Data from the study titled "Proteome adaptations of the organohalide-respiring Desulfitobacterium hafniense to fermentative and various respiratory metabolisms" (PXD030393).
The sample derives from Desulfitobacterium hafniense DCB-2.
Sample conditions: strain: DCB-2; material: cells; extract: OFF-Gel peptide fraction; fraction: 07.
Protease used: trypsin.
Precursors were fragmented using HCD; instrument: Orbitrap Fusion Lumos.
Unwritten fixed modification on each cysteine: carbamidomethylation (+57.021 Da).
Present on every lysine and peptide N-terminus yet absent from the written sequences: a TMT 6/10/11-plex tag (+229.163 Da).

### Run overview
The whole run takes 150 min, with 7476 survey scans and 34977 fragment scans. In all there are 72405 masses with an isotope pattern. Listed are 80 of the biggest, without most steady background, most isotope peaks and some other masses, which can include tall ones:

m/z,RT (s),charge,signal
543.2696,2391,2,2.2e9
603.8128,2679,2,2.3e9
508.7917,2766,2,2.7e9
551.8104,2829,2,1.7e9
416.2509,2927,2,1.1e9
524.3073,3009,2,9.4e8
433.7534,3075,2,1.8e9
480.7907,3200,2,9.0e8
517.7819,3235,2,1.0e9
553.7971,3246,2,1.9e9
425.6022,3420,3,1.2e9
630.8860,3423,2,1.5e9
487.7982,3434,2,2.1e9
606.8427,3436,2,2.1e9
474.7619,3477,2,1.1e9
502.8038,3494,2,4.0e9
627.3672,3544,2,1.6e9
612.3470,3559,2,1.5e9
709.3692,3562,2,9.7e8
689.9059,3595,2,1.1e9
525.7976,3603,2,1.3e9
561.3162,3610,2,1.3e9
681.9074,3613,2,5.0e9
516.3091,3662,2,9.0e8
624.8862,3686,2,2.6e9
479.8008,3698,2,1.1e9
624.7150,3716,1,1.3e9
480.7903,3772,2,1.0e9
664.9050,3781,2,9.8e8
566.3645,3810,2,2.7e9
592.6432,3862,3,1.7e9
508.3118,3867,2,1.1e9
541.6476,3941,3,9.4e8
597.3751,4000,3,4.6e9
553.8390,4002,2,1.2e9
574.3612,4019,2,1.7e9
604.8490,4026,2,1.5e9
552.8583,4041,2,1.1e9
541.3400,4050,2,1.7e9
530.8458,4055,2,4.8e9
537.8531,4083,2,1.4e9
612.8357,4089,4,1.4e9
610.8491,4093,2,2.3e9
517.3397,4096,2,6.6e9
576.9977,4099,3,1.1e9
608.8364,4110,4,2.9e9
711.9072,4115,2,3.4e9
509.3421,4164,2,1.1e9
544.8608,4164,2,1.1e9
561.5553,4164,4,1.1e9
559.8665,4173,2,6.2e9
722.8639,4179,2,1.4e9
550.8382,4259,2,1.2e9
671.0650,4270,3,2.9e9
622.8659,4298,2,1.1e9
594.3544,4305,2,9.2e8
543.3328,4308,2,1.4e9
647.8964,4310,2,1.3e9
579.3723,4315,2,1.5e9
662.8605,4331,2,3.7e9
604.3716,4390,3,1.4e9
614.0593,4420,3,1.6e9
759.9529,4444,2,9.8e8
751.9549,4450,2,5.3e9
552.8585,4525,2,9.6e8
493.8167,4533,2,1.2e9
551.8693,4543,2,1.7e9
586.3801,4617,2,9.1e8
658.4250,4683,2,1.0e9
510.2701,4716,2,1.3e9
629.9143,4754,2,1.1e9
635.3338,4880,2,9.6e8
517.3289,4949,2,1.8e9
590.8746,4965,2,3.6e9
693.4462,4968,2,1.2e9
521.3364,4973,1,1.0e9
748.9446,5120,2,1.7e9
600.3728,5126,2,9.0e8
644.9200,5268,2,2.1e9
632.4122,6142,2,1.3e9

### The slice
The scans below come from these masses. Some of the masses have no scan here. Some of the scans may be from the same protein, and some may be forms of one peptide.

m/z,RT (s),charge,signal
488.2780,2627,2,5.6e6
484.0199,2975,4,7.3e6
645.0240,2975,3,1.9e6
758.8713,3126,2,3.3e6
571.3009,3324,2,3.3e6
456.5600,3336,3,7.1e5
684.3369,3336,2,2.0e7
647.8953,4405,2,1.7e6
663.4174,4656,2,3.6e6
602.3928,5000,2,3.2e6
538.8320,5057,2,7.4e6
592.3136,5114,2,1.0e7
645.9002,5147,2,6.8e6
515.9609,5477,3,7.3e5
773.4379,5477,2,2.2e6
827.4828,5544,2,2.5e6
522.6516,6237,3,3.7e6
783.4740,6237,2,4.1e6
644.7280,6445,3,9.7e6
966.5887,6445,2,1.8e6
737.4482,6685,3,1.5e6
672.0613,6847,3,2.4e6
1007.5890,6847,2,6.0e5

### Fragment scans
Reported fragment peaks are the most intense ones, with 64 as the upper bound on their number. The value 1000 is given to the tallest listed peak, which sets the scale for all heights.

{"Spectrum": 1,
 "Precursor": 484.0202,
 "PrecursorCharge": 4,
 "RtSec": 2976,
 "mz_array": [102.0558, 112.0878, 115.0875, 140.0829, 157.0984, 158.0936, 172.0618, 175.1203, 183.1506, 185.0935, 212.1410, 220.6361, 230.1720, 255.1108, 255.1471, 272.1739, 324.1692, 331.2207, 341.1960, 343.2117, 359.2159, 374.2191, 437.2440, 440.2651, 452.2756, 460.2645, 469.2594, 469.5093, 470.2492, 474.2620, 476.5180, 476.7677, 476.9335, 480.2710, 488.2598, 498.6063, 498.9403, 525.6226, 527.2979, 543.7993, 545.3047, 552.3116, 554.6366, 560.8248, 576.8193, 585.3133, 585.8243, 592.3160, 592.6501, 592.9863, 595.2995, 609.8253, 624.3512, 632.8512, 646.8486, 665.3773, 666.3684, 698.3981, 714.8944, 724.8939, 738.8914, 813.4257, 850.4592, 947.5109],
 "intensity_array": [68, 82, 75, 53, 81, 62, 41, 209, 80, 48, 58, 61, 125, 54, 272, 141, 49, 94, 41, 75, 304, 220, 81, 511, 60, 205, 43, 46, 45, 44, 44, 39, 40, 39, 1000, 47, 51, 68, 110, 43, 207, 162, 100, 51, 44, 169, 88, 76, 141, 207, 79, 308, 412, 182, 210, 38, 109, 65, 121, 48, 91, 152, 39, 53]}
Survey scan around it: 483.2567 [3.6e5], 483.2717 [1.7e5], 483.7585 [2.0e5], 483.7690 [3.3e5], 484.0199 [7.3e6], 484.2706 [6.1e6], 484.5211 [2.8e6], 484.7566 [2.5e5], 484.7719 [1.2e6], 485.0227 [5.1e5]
Peak annotations:
ion	m/z
imm. E	102.0558
imm. R-NH3	112.0878
PS-CO internal	157.0984
y1-NH3	158.0936
y1	175.1203
PS internal	185.0935
y4^2	220.6361
cleaved tag	230.1720
y2-NH3	255.1471
y2	272.1739
a1	331.2207
RPS internal	341.1960
y3	343.2117
b1	359.2159
y10^3	374.2191
b9^3	437.2440
y4	440.2651
a2	460.2645
b2-H2O	470.2492
y9-NH3^2	474.2620
b2	488.2598
b11^3	498.6063
b11^3 iso1	498.9403
y14^3	525.6226
y5	527.2979
y10-NH3^2	552.3116
b13^3	554.6366
y10^2	560.8248
b3	585.3133
y11-NH3^2	609.8253
y6	624.3512
b9-NH3^2	646.8486
y12-NH3^2	666.3684
b4	698.3981
y13-NH3^2	714.8944
b11-NH3^2	738.8914
b5	813.4257
y8-NH3	850.4592
y9-NH3	947.5109
Assignment: EEPIDRPSRPSPAPR
ID confidence: secure, 99%
Source protein: Uncharacterized protein (Dhaf_2898, B8FYJ8)

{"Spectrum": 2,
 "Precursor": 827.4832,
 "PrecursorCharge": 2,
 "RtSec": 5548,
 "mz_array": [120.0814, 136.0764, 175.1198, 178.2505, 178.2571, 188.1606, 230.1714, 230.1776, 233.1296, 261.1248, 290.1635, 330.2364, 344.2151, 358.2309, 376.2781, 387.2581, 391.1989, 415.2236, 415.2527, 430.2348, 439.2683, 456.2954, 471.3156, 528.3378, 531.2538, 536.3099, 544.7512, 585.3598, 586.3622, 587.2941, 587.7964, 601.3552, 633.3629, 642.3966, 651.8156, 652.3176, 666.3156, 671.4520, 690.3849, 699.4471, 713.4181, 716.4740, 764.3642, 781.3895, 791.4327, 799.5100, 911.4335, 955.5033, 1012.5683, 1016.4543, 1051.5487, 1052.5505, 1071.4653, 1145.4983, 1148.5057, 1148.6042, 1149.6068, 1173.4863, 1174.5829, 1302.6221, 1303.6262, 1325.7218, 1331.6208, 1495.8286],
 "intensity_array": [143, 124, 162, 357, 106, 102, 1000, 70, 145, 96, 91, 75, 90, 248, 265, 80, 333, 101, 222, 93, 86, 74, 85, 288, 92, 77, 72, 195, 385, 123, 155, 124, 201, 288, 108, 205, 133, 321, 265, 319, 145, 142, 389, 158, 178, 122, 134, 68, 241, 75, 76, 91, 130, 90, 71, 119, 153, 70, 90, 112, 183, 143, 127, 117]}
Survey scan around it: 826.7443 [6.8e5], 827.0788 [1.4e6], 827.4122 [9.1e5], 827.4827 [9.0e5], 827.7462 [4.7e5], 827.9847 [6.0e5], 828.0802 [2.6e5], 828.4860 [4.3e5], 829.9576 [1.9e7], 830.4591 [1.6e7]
Peak annotations:
ion	m/z
y1	175.1198
cleaved tag	230.1714
y4-NH3	439.2683
y4	456.2954
y6	642.3966
b6	713.4181
b9	1012.5683
y14	1325.7218
Assignment: VGGGVNLADVSPALR
ID confidence: probable, 85%
Source protein: Acetolactate synthase (Dhaf_3617, B8FQU7)

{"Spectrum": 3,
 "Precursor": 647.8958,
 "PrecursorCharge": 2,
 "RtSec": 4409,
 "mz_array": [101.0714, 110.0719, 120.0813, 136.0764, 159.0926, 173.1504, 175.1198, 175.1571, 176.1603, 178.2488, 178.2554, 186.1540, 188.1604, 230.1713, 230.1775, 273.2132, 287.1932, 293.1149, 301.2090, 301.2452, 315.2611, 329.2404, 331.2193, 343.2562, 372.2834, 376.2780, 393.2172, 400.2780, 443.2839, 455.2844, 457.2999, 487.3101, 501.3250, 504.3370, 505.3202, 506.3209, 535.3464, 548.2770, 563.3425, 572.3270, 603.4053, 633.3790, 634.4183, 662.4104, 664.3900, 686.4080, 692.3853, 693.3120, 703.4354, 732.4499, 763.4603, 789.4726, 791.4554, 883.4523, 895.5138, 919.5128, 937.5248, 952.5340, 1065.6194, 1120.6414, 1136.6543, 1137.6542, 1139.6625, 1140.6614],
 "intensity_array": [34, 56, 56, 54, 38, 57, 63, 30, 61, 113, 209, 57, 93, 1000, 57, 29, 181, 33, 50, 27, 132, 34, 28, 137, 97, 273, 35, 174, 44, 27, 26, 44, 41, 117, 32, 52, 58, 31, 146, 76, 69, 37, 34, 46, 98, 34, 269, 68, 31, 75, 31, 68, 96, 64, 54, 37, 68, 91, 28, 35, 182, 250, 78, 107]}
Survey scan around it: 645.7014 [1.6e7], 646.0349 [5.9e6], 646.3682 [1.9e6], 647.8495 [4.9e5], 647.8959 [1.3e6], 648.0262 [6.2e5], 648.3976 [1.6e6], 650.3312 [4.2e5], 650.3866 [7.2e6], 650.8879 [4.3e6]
Peak annotations:
ion	m/z
imm. Q	101.0714
imm. Y	136.0764
cleaved tag	230.1713
b1	287.1932
a2	372.2834
y1	376.2780
b2	400.2780
y2-NH3	487.3101
y2	504.3370
a3	535.3464
b3	563.3425
y3	603.4053
a4	664.3900
b4	692.3853
y4	732.4499
a5	763.4603
b5	791.4554
y5	895.5138
b6	919.5128
Assignment: GLYEVQK
ID confidence: probable, 85%
Source protein: Sulfoacetaldehyde acetyltransferase (Dhaf_4634, B8FXN4)

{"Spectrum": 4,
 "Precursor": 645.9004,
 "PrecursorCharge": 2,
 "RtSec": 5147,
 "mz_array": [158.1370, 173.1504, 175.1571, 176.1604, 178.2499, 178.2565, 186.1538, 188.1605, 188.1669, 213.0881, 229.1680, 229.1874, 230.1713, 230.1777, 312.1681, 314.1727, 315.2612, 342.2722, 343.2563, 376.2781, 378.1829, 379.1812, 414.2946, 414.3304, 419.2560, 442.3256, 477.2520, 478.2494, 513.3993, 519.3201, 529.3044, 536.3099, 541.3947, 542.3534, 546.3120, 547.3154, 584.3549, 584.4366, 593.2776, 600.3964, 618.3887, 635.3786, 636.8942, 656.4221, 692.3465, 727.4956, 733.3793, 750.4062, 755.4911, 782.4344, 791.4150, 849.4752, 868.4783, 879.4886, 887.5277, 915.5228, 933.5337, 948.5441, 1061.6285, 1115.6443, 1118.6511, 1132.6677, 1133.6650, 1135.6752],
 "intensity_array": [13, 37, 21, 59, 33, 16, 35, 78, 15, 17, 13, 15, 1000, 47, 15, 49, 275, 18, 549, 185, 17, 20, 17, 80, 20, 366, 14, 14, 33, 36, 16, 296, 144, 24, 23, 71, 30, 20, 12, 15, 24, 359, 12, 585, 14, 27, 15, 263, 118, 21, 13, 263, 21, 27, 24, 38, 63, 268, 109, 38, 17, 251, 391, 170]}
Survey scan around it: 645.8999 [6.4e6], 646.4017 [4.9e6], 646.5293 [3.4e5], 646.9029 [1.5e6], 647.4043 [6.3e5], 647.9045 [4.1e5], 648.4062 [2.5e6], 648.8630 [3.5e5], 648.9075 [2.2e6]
Peak annotations:
ion	m/z
cleaved tag	230.1713
VVD internal	314.1727
a1	315.2612
b1	343.2563
y1	376.2781
a2	414.3304
b2	442.3256
a3	513.3993
y2	536.3099
b3	541.3947
y3	635.3786
parent-H2O^2	636.8942
b4	656.4221
a5	727.4956
y4-NH3	733.3793
y4	750.4062
b5	755.4911
y5	849.4752
a6	887.5277
b6	915.5228
y6	948.5441
Assignment: LVVDVCK
ID confidence: secure, 99%
Source protein: Polyamine aminopropyltransferase (speE, B8FZG7)

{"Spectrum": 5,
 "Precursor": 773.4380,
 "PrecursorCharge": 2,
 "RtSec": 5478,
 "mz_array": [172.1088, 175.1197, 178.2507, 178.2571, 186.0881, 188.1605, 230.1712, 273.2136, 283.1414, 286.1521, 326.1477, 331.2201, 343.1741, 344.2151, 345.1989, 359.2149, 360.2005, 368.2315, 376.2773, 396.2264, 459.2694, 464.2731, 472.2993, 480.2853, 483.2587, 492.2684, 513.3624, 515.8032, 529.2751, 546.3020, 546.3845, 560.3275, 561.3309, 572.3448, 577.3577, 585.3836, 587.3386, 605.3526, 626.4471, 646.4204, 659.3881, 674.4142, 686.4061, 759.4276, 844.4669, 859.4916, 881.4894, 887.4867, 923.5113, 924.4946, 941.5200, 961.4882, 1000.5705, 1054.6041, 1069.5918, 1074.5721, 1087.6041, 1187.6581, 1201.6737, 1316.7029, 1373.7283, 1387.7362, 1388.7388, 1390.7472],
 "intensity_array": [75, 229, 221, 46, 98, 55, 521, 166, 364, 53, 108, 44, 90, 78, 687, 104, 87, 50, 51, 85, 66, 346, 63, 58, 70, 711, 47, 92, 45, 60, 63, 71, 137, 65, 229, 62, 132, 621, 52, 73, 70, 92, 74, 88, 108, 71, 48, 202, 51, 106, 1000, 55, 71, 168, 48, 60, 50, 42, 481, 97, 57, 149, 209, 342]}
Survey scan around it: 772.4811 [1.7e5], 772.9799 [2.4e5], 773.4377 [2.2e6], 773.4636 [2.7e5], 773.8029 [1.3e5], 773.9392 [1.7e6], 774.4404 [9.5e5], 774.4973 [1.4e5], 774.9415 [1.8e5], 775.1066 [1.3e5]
Peak annotations:
ion	m/z
y1	175.1197
GQ internal	186.0881
cleaved tag	230.1712
PGQ internal	283.1414
y2-NH3	286.1521
y3-NH3	343.1741
b1	345.1989
y3	360.2005
LPGQ internal	396.2264
y4	459.2694
a2	464.2731
PGQLS internal	483.2587
b2	492.2684
y5-NH3	529.2751
y5	546.3020
a3	577.3577
b3-H2O	587.3386
b3	605.3526
y6	659.3881
b5	759.4276
y8	844.4669
a6	859.4916
b6	887.4867
y9-H2O	923.5113
y9-NH3	924.4946
y9	941.5200
b7	1000.5705
y10	1054.6041
b8-H2O	1069.5918
b8	1087.6041
y11	1201.6737
Assignment: DFLPGQLSVGQR
ID confidence: secure, 99%
Source protein: ABC transporter related (Dhaf_3473, B8FQ30)

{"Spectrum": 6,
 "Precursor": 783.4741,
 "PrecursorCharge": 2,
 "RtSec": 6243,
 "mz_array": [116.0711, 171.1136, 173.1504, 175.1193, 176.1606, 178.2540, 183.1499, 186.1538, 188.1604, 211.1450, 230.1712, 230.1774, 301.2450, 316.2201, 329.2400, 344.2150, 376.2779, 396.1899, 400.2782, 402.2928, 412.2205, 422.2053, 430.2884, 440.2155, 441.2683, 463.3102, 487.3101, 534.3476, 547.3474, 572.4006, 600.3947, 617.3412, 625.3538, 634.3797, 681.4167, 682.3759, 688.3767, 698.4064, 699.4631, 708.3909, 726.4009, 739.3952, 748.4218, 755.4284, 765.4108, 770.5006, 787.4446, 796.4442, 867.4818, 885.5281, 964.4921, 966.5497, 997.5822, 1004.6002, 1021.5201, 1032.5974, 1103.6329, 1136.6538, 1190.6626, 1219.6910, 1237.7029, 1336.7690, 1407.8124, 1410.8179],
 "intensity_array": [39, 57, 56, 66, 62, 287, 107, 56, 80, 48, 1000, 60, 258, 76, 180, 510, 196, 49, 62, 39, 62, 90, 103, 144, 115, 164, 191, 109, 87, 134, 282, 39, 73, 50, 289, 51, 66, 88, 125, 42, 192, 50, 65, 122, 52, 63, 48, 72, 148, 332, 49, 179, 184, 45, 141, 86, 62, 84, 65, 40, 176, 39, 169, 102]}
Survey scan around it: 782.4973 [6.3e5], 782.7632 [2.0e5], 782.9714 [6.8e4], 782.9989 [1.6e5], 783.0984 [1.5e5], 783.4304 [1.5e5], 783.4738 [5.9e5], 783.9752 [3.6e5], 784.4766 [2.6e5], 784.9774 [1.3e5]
Peak annotations:
ion	m/z
cleaved tag	230.1712
a1	301.2450
b1	329.2400
y1	376.2779
a2	402.2928
b2	430.2884
y2	463.3102
b3	487.3101
y3	534.3476
a4	572.4006
b4	600.3947
y4	681.4167
b5	699.4631
b6	770.5006
y5	796.4442
y6	867.4818
b7	885.5281
y7	966.5497
a8	1004.6002
b8	1032.5974
b9	1103.6329
y9	1136.6538
b10	1190.6626
y10-H2O	1219.6910
y10	1237.7029
Assignment: VTGLVADFASK
ID confidence: secure, 99%
Source protein: Acetolactate synthase (Dhaf_3617, B8FQU7)
Looks chimeric with: GLFSNESGLGSAPIVAAAAQTR/3 at m/z 782.76, with y1 175.1193, b2 400.2782, b3 547.3474, y6 617.3412, b4 634.3797, y7 688.3767, b5 748.4218, y8 787.4446, b7 964.4921, y10 997.5822, b8 1021.5201

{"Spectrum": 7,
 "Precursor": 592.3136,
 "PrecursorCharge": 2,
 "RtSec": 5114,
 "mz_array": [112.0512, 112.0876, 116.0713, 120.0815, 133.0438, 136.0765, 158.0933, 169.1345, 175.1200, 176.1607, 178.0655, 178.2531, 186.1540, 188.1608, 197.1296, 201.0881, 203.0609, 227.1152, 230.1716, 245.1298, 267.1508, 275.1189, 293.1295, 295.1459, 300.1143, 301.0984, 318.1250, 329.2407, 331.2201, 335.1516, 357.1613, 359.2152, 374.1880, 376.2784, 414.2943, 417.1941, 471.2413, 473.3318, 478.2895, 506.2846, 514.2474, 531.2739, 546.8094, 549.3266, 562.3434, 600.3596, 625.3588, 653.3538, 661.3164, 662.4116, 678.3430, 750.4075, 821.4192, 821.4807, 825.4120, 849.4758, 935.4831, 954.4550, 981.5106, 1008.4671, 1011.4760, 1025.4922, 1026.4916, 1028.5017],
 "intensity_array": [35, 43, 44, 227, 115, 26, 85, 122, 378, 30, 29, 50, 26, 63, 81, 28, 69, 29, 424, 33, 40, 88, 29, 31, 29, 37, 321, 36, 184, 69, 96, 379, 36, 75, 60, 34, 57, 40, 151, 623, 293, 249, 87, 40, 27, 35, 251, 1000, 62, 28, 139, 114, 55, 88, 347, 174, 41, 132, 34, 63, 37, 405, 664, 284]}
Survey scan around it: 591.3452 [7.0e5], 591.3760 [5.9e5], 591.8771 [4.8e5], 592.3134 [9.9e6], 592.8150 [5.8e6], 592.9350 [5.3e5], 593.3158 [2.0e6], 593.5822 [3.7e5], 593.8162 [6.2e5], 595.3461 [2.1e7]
Peak annotations:
ion	m/z
imm. R-NH3	112.0876
imm. F	120.0815
imm. C(cam)	133.0438
y1-NH3	158.0933
PV-CO internal	169.1345
y1	175.1200
PV internal	197.1296
cleaved tag	230.1716
FP internal	245.1298
FF-CO internal	267.1508
FF internal	295.1459
y2-NH3	318.1250
a1	331.2201
y2	335.1516
PVC internal	357.1613
b1	359.2152
y3-NH3	417.1941
a2	478.2895
b2	506.2846
y4-NH3	514.2474
y4	531.2739
a3	625.3588
b3	653.3538
y5-NH3	661.3164
y5	678.3430
b4	750.4075
a5	821.4807
y6	825.4120
b5	849.4758
Assignment: EFFPVCR
ID confidence: secure, 99%
Source protein: Polyamine aminopropyltransferase (speE, B8FZG7)

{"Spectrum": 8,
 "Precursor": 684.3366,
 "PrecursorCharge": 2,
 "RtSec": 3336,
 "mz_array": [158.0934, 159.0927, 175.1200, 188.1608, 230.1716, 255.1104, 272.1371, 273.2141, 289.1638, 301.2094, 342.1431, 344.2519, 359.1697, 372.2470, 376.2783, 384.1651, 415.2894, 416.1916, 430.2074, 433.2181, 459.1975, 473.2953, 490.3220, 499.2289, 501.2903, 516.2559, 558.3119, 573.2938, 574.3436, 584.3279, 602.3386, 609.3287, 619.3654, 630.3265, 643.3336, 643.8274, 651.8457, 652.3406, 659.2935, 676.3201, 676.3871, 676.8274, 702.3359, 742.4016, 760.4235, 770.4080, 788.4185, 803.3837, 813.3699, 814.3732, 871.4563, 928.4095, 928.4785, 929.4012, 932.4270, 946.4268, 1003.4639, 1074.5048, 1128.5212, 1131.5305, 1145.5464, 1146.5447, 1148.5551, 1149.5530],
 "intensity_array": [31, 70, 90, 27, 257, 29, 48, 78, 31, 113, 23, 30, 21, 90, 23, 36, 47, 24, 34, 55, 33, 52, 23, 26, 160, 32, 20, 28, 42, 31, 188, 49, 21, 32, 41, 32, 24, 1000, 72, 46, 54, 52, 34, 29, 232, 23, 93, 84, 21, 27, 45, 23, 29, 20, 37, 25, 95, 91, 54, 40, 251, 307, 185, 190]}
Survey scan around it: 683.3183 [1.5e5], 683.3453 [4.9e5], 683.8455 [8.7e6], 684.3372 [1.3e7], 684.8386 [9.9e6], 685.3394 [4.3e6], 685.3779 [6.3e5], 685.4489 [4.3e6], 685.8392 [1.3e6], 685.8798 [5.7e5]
Peak annotations:
ion	m/z
y1-NH3	158.0934
imm. W	159.0927
y1	175.1200
cleaved tag	230.1716
y2-NH3	272.1371
a1	273.2141
y2	289.1638
b1	301.2094
a2	344.2519
y3-NH3	359.1697
b2	372.2470
y4-NH3	416.1916
y4	433.2181
a3	473.2953
b3	501.2903
y5-CH4SO	516.2559
a4	574.3436
b4-H2O	584.3279
b4	602.3386
parent-CH4SO^2	652.3406
y6-CH4SO	702.3359
a5	760.4235
b5-H2O	770.4080
b5	788.4185
y7-CH4SO	803.3837
b6-CH4SO	871.4563
b7-CH4SO	928.4785
y8-CH4SO	932.4270
y9-CH4SO	1003.4639
Assignment: AAETWM[Oxidation]GSNR
ID confidence: secure, 99%
Source protein: Acetolactate synthase (Dhaf_3617, B8FQU7)

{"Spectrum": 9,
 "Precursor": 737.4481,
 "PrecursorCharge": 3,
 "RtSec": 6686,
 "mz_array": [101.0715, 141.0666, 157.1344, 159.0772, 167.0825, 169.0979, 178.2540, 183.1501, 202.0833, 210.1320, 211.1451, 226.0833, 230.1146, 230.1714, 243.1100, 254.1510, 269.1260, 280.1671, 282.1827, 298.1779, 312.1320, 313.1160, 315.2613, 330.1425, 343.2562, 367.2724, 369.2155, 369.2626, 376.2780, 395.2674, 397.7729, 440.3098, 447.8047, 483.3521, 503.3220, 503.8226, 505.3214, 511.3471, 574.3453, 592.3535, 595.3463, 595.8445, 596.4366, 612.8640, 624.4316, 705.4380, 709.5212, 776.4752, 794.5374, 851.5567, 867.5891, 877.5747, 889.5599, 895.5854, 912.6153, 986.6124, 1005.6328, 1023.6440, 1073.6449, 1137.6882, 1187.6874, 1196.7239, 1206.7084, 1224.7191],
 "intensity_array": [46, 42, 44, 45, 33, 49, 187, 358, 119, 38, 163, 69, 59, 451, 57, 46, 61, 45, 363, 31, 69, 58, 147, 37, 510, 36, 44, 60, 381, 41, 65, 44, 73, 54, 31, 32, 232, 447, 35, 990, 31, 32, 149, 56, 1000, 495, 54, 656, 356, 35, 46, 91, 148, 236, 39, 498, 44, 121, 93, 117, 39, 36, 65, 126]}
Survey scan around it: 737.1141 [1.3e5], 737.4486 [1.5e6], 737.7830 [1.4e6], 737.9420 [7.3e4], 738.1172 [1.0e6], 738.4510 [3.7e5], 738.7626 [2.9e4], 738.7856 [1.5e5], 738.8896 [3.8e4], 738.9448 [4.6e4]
Peak annotations:
ion	m/z
imm. Q	101.0715
GT-H2O internal	141.0666
GT internal	159.0772
PA internal	169.0979
PI-CO internal	183.1501
NS internal	202.0833
PI internal	211.1451
TQ internal	230.1146
cleaved tag	230.1714
QN internal	243.1100
SPI-H2O internal	280.1671
PAL internal	282.1827
SPI internal	298.1779
QNS-H2O internal	312.1320
a1	315.2613
QNS internal	330.1425
b1	343.2562
SPIA internal	369.2155
y1	376.2780
PALL internal	395.2674
b2	440.3098
a3	483.3521
y2	505.3214
b3	511.3471
y3-H2O	574.3453
y3	592.3535
a4	596.4366
b4	624.4316
y4	705.4380
y5	776.4752
b6	794.5374
a7	867.5891
b7-H2O	877.5747
y6	889.5599
b7	895.5854
y7	986.6124
b8-H2O	1005.6328
b8	1023.6440
y8	1073.6449
b9	1137.6882
y9	1187.6874
a10	1196.7239
b10-H2O	1206.7084
b10	1224.7191
Assignment: LPALLGTQNSPIAISEK
ID confidence: secure, 99%
Source protein: DNA 3'-5' helicase (Dhaf_0641, B8FV60)

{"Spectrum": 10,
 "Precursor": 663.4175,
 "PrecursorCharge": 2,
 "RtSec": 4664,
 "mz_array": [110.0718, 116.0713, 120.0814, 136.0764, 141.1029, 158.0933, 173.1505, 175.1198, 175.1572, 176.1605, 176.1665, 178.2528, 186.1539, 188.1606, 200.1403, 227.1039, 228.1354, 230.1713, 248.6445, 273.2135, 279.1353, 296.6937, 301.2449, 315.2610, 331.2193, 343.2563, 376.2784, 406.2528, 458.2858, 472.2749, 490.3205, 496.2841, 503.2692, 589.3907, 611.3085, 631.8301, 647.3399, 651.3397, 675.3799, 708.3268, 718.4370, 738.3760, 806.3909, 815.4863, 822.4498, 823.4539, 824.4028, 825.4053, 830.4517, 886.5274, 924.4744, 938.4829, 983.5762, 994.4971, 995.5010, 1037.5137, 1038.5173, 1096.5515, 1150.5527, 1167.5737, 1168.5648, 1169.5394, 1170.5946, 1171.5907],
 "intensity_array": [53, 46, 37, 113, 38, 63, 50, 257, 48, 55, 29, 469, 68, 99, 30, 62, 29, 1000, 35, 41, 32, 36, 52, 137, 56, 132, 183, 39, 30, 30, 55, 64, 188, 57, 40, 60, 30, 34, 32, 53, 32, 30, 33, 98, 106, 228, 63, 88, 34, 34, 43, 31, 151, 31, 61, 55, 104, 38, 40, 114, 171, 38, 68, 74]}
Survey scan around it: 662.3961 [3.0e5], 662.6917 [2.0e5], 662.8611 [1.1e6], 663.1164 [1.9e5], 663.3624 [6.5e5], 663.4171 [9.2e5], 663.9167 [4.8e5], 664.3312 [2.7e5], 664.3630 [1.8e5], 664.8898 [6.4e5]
Peak annotations:
ion	m/z
cleaved tag	230.1713
a1	315.2610
b1	343.2563
y1	376.2784
y2	490.3205
y3	589.3907
y4	718.4370
y5	815.4863
y6	886.5274
y7	983.5762
Assignment: IPAPEVNK
ID confidence: secure, 99%
Source protein: Sulfoacetaldehyde acetyltransferase (Dhaf_4634, B8FXN4)
Looks chimeric with: TGDFSSVNIR/2 at m/z 662.86, with y1 175.1198, b3 503.2692, y6 675.3799, y7 822.4498, b6 824.4028, y9 994.4971, b8 1037.5137

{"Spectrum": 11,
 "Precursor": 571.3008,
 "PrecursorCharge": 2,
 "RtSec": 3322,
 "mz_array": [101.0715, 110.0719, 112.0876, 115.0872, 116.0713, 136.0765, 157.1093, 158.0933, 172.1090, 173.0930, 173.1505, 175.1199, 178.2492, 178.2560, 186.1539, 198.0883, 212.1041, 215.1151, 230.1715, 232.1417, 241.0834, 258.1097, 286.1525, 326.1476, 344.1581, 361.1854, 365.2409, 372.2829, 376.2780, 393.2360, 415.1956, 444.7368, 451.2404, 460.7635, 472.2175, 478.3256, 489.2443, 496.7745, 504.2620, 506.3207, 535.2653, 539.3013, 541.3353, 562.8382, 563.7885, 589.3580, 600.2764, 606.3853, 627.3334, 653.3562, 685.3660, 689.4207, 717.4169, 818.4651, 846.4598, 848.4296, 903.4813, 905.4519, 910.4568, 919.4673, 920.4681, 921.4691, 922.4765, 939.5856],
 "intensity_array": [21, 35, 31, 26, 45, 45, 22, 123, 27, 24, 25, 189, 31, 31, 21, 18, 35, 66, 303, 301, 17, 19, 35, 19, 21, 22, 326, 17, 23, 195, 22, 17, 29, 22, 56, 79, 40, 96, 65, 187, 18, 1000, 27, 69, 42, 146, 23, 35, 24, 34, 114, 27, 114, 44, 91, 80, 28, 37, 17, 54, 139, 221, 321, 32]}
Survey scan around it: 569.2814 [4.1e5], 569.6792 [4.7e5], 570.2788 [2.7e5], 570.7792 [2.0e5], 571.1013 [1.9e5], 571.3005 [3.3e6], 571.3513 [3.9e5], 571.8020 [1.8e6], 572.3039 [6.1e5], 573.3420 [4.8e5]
Peak annotations:
ion	m/z
imm. Q	101.0715
imm. R-NH3	112.0876
imm. Y	136.0765
y1-H2O	157.1093
y1-NH3	158.0933
y1	175.1199
y2-NH3	215.1151
cleaved tag	230.1715
y2	232.1417
y3-NH3	344.1581
y3	361.1854
a1	365.2409
b1	393.2360
y4-NH3	472.2175
a2	478.3256
y4	489.2443
b2	506.3207
parent-CH4SO^2	539.3013
b3-CH4SO	589.3580
b3	653.3562
y6-CH4SO	685.3660
b4-CH4SO	717.4169
b5-CH4SO	846.4598
b6-CH4SO	903.4813
b5	910.4568
Assignment: YLM[Oxidation]QEGR
ID confidence: secure, 99%
Source protein: ABC transporter related (Dhaf_3473, B8FQ30)

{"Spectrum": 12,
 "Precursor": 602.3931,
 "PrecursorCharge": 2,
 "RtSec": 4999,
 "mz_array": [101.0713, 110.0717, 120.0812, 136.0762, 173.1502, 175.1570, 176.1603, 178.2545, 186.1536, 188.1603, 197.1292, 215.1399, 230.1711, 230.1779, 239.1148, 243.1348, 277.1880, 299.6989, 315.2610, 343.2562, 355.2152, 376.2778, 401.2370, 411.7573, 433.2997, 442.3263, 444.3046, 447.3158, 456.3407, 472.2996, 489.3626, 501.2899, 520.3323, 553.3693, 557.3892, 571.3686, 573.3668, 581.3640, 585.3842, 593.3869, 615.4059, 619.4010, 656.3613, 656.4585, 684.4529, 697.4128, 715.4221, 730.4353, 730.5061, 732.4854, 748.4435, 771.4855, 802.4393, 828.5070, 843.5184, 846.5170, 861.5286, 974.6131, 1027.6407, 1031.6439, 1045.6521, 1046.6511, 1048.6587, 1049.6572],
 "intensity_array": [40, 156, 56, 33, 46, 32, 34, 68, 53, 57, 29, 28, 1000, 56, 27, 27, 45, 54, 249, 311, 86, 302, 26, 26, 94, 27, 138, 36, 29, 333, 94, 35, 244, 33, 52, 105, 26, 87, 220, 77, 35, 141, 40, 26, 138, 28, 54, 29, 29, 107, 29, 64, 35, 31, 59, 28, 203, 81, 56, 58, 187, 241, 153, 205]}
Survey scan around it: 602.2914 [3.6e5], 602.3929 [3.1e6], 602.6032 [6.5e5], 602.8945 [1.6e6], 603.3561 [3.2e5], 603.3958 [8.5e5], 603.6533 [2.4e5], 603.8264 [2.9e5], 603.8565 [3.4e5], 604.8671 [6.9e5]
Peak annotations:
ion	m/z
EL-CO internal	215.1399
cleaved tag	230.1711
EL internal	243.1348
a1	315.2610
b1	343.2562
y1	376.2778
y2	433.2997
a2	444.3046
b2	472.2996
y3	520.3323
a3	557.3892
b3	585.3842
parent-H2O^2	593.3869
y4	619.4010
a4	656.4585
b4	684.4529
y5	732.4854
b5	771.4855
b6	828.5070
y6-H2O	843.5184
y6	861.5286
Assignment: IELVSGK
ID confidence: secure, 99%
Source protein: DUF362 domain-containing protein (Dhaf_0920, B8FY96)

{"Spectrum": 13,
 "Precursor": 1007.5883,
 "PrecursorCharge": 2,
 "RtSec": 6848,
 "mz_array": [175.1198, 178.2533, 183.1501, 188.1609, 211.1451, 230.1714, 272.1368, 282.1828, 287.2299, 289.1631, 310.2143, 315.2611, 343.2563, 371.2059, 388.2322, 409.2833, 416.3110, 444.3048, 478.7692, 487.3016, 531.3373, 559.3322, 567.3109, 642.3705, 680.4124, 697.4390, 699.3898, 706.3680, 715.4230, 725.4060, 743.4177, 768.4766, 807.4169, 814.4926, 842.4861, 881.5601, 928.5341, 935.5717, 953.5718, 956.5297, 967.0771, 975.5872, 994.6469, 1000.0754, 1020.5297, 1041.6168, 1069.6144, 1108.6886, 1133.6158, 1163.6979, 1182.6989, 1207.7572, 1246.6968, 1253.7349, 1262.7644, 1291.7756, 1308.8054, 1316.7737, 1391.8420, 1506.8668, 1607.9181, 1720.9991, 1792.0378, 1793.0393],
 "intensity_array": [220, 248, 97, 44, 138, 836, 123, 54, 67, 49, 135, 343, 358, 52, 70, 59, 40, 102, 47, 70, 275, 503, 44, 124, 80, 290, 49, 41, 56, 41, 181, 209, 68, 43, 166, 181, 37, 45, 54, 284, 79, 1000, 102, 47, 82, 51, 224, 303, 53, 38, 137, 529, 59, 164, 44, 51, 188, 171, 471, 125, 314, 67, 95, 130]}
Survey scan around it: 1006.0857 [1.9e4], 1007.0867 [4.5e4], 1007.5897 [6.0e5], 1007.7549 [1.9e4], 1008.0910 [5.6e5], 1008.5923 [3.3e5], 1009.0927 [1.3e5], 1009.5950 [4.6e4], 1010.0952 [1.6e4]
Peak annotations:
ion	m/z
y1	175.1198
PI-CO internal	183.1501
PI internal	211.1451
cleaved tag	230.1714
y2-NH3	272.1368
LAP internal	282.1828
y2	289.1631
PIV internal	310.2143
a1	315.2611
b1	343.2563
y3-NH3	371.2059
y3	388.2322
PIVV internal	409.2833
a2	416.3110
b2	444.3048
y4	487.3016
a3	531.3373
b3	559.3322
b4-CH4SO	642.3705
y6-NH3	680.4124
y6	697.4390
b4	706.3680
b5-CH4SO	743.4177
y7	768.4766
b5	807.4169
b6-CH4SO	842.4861
y8	881.5601
b7-CH4SO	956.5297
parent-CH4SO^2	975.5872
y9	994.6469
b7	1020.5297
b8-CH4SO	1069.6144
y10	1108.6886
b8	1133.6158
b9-CH4SO	1182.6989
y11	1207.7572
b9	1246.6968
b10-CH4SO	1253.7349
y12-NH3	1291.7756
y12	1308.8054
y13-CH4SO	1391.8420
y14-CH4SO	1506.8668
y15-CH4SO	1607.9181
Assignment: ITDM[Oxidation]TVNLLAPIVVNR
ID confidence: secure, 99%
Source protein: Flagellar assembly factor FliW (fliW, B8FTV7)

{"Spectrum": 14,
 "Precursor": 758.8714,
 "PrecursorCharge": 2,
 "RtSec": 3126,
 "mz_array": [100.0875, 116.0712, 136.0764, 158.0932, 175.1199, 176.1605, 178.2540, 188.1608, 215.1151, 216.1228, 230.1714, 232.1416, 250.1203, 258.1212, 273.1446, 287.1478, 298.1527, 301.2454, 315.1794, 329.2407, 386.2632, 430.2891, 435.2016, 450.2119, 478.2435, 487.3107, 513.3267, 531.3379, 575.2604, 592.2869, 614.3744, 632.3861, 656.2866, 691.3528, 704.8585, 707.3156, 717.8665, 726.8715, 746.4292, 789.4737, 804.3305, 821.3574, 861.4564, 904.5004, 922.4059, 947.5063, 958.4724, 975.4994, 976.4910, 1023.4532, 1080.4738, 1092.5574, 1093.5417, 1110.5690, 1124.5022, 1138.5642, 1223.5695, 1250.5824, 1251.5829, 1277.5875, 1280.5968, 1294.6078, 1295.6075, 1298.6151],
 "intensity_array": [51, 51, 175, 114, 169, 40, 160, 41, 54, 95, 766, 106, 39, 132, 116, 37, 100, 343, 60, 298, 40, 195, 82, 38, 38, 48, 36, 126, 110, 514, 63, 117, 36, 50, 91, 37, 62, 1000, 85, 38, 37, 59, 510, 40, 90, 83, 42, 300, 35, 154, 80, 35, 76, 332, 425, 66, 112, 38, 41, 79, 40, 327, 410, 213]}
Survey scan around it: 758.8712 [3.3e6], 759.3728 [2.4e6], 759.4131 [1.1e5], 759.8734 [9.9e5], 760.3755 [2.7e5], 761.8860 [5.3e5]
Peak annotations:
ion	m/z
imm. Y	136.0764
y1-NH3	158.0932
y1	175.1199
y2-NH3	215.1151
cleaved tag	230.1714
y2	232.1416
a1	301.2454
y3-CH4SO	315.1794
b1	329.2407
b2	430.2891
y4-CH4SO	478.2435
b3-H2O	513.3267
b3	531.3379
y5-CH4SO	592.2869
b4-H2O	614.3744
b4	632.3861
y5	656.2866
y6-CH4SO	707.3156
parent-CH4SO^2	726.8715
b5	746.4292
y7-CH4SO	821.3574
b6	861.4564
y8-CH4SO	922.4059
a7	947.5063
b7-NH3	958.4724
b7	975.4994
y9-CH4SO	1023.4532
a8	1110.5690
y10-CH4SO	1124.5022
b8	1138.5642
Assignment: VTTTNDNYM[Oxidation]GR
ID confidence: secure, 99%
Source protein: UDP-3-O-(3-hydroxymyristoyl)-like protein (Dhaf_4502, B8FWK5)

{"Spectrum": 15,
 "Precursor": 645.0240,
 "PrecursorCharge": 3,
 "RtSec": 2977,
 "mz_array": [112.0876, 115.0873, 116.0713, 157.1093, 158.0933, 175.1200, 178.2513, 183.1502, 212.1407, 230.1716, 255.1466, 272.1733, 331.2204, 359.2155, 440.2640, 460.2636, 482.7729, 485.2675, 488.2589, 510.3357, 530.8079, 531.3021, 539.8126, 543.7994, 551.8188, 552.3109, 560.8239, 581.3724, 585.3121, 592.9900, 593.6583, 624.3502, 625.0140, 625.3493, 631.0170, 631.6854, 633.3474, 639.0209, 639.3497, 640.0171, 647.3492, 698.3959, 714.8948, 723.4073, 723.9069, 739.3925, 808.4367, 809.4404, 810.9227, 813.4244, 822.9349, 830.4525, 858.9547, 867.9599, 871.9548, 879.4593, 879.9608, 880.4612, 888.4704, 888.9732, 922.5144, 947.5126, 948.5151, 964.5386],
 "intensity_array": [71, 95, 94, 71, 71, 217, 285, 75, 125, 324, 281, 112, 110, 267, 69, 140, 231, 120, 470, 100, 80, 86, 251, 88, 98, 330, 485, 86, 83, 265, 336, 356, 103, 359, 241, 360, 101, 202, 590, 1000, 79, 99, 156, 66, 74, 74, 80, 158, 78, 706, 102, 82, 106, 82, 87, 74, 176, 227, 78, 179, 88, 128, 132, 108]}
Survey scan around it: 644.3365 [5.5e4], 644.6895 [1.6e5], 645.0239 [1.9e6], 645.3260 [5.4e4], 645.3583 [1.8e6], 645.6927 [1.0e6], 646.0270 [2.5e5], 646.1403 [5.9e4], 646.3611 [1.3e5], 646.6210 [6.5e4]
The same neutral mass as scan 1, at another charge and at about the same time. Shared peaks include that scan's b3, b4, b5, y1, y2, y4, y6 and y10^2.
Peak annotations:
ion	m/z
imm. R-NH3	112.0876
y1-H2O	157.1093
y1-NH3	158.0933
y1	175.1200
cleaved tag	230.1716
y2-NH3	255.1466
y2	272.1733
a1	331.2204
b1	359.2155
y4	440.2640
a2	460.2636
y9^2	482.7729
b6^2	485.2675
b2	488.2589
y10-H2O^2	551.8188
y10-NH3^2	552.3109
y10^2	560.8239
b3	585.3121
y6	624.3502
parent-H2O^3	639.0209
parent-NH3^3	639.3497
b4	698.3959
y13-NH3^2	714.8948
y13^2	723.4073
y13^2 iso1	723.9069
b5	813.4244
b13-NH3^2	822.9349
y9-NH3	947.5126
y9-NH3 iso1	948.5151
y9	964.5386
Assignment: EEPIDRPSRPSPAPR
ID confidence: secure, 99%
Source protein: Uncharacterized protein (Dhaf_2898, B8FYJ8)

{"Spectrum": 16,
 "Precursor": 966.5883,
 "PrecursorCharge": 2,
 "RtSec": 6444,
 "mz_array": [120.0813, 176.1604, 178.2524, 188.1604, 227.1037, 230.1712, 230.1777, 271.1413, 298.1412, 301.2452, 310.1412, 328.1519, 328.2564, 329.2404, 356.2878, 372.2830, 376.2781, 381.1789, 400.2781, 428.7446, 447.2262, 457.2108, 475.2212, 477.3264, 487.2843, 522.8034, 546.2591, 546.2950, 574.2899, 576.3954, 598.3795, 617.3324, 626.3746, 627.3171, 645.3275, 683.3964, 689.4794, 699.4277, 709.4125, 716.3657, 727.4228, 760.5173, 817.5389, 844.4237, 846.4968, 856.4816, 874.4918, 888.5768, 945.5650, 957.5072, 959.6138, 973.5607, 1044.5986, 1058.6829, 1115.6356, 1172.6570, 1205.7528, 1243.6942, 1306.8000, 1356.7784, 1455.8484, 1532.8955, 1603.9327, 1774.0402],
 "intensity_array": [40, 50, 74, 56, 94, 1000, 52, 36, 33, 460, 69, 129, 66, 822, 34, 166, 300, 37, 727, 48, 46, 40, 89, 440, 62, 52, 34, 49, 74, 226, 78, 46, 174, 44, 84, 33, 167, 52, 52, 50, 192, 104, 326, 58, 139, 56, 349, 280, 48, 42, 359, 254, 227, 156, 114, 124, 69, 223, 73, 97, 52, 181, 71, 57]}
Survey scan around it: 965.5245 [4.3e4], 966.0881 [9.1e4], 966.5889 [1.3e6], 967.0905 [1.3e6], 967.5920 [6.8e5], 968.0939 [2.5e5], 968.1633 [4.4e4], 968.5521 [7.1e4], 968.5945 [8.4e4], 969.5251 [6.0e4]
Peak annotations:
ion	m/z
imm. F	120.0813
PE internal	227.1037
cleaved tag	230.1712
AAGA internal	271.1413
APE internal	298.1412
a1	301.2452
PET-H2O internal	310.1412
PET internal	328.1519
b1	329.2404
a2	372.2830
y1	376.2781
b2	400.2781
PETF internal	475.2212
y2	477.3264
PETFV internal	574.2899
y3	576.3954
a4	598.3795
b4	626.3746
PETFVA internal	645.3275
y4	689.4794
a5	699.4277
b5-H2O	709.4125
b5	727.4228
y5	760.5173
y6	817.5389
a6	846.4968
b6-H2O	856.4816
b6	874.4918
y7	888.5768
a7	945.5650
y8	959.6138
b7	973.5607
b8	1044.5986
y9	1058.6829
b9	1115.6356
b10	1172.6570
y10	1205.7528
b11	1243.6942
y11	1306.8000
b12	1356.7784
b13	1455.8484
y13	1532.8955
y14	1603.9327
Assignment: VAPETFVAAGALVTK
ID confidence: secure, 99%
Source protein: UDP-3-O-(3-hydroxymyristoyl)-like protein (Dhaf_4502, B8FWK5)

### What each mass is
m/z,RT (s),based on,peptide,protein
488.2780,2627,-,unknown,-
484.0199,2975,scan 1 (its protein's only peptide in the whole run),EEPIDRPSRPSPAPR,Uncharacterized protein (B8FYJ8) (rests on one peptide)
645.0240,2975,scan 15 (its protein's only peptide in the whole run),EEPIDRPSRPSPAPR,Uncharacterized protein (B8FYJ8) (rests on one peptide)
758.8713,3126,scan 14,VTTTNDNYM[Oxidation]GR,UDP-3-O-(3-hydroxymyristoyl)-like protein (B8FWK5)
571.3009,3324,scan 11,YLM[Oxidation]QEGR,ABC transporter related (B8FQ30)
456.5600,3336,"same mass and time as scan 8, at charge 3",AAETWM[Oxidation]GSNR,Acetolactate synthase (B8FQU7)
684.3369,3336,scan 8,AAETWM[Oxidation]GSNR,Acetolactate synthase (B8FQU7)
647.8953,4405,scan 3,GLYEVQK,Sulfoacetaldehyde acetyltransferase (B8FXN4)
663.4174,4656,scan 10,IPAPEVNK,Sulfoacetaldehyde acetyltransferase (B8FXN4)
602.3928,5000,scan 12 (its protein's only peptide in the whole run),IELVSGK,DUF362 domain-containing protein (B8FY96) (rests on one peptide)
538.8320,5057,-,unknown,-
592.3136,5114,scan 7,EFFPVCR,speE
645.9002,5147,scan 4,LVVDVCK,speE
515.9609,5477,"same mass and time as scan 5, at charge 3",DFLPGQLSVGQR,ABC transporter related (B8FQ30)
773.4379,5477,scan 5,DFLPGQLSVGQR,ABC transporter related (B8FQ30)
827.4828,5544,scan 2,VGGGVNLADVSPALR,Acetolactate synthase (B8FQU7)
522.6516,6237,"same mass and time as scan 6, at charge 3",VTGLVADFASK,Acetolactate synthase (B8FQU7)
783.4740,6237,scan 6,VTGLVADFASK,Acetolactate synthase (B8FQU7)
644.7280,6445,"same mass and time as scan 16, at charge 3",VAPETFVAAGALVTK,UDP-3-O-(3-hydroxymyristoyl)-like protein (B8FWK5)
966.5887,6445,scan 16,VAPETFVAAGALVTK,UDP-3-O-(3-hydroxymyristoyl)-like protein (B8FWK5)
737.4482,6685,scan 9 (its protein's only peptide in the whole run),LPALLGTQNSPIAISEK,DNA 3'-5' helicase (B8FV60) (rests on one peptide)
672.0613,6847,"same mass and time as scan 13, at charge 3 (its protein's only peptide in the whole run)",ITDM[Oxidation]TVNLLAPIVVNR,fliW (rests on one peptide)
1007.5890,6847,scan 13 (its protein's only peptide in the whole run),ITDM[Oxidation]TVNLLAPIVVNR,fliW (rests on one peptide)

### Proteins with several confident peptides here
- Scans 2, 6 and 8: 3 peptides of Acetolactate synthase (Dhaf_3617, B8FQU7). These scans cover residues 209-223, 283-293 and 335-344 of its 563 residues.
- Scans 3 and 10: 2 peptides of Sulfoacetaldehyde acetyltransferase (Dhaf_4634, B8FXN4). These scans cover residues 339-346 and 379-385 of its 581 residues.
- Scans 4 and 7: 2 peptides of Polyamine aminopropyltransferase (speE, B8FZG7). These scans cover residues 110-116 and 210-216 of its 284 residues.
- Scans 5 and 11: 2 peptides of ABC transporter related (Dhaf_3473, B8FQ30). These scans cover residues 136-147 and 211-217 of its 224 residues.
- Scans 14 and 16: 2 peptides of UDP-3-O-(3-hydroxymyristoyl)-like protein (Dhaf_4502, B8FWK5). These scans cover residues 239-249 and 280-294 of its 322 residues.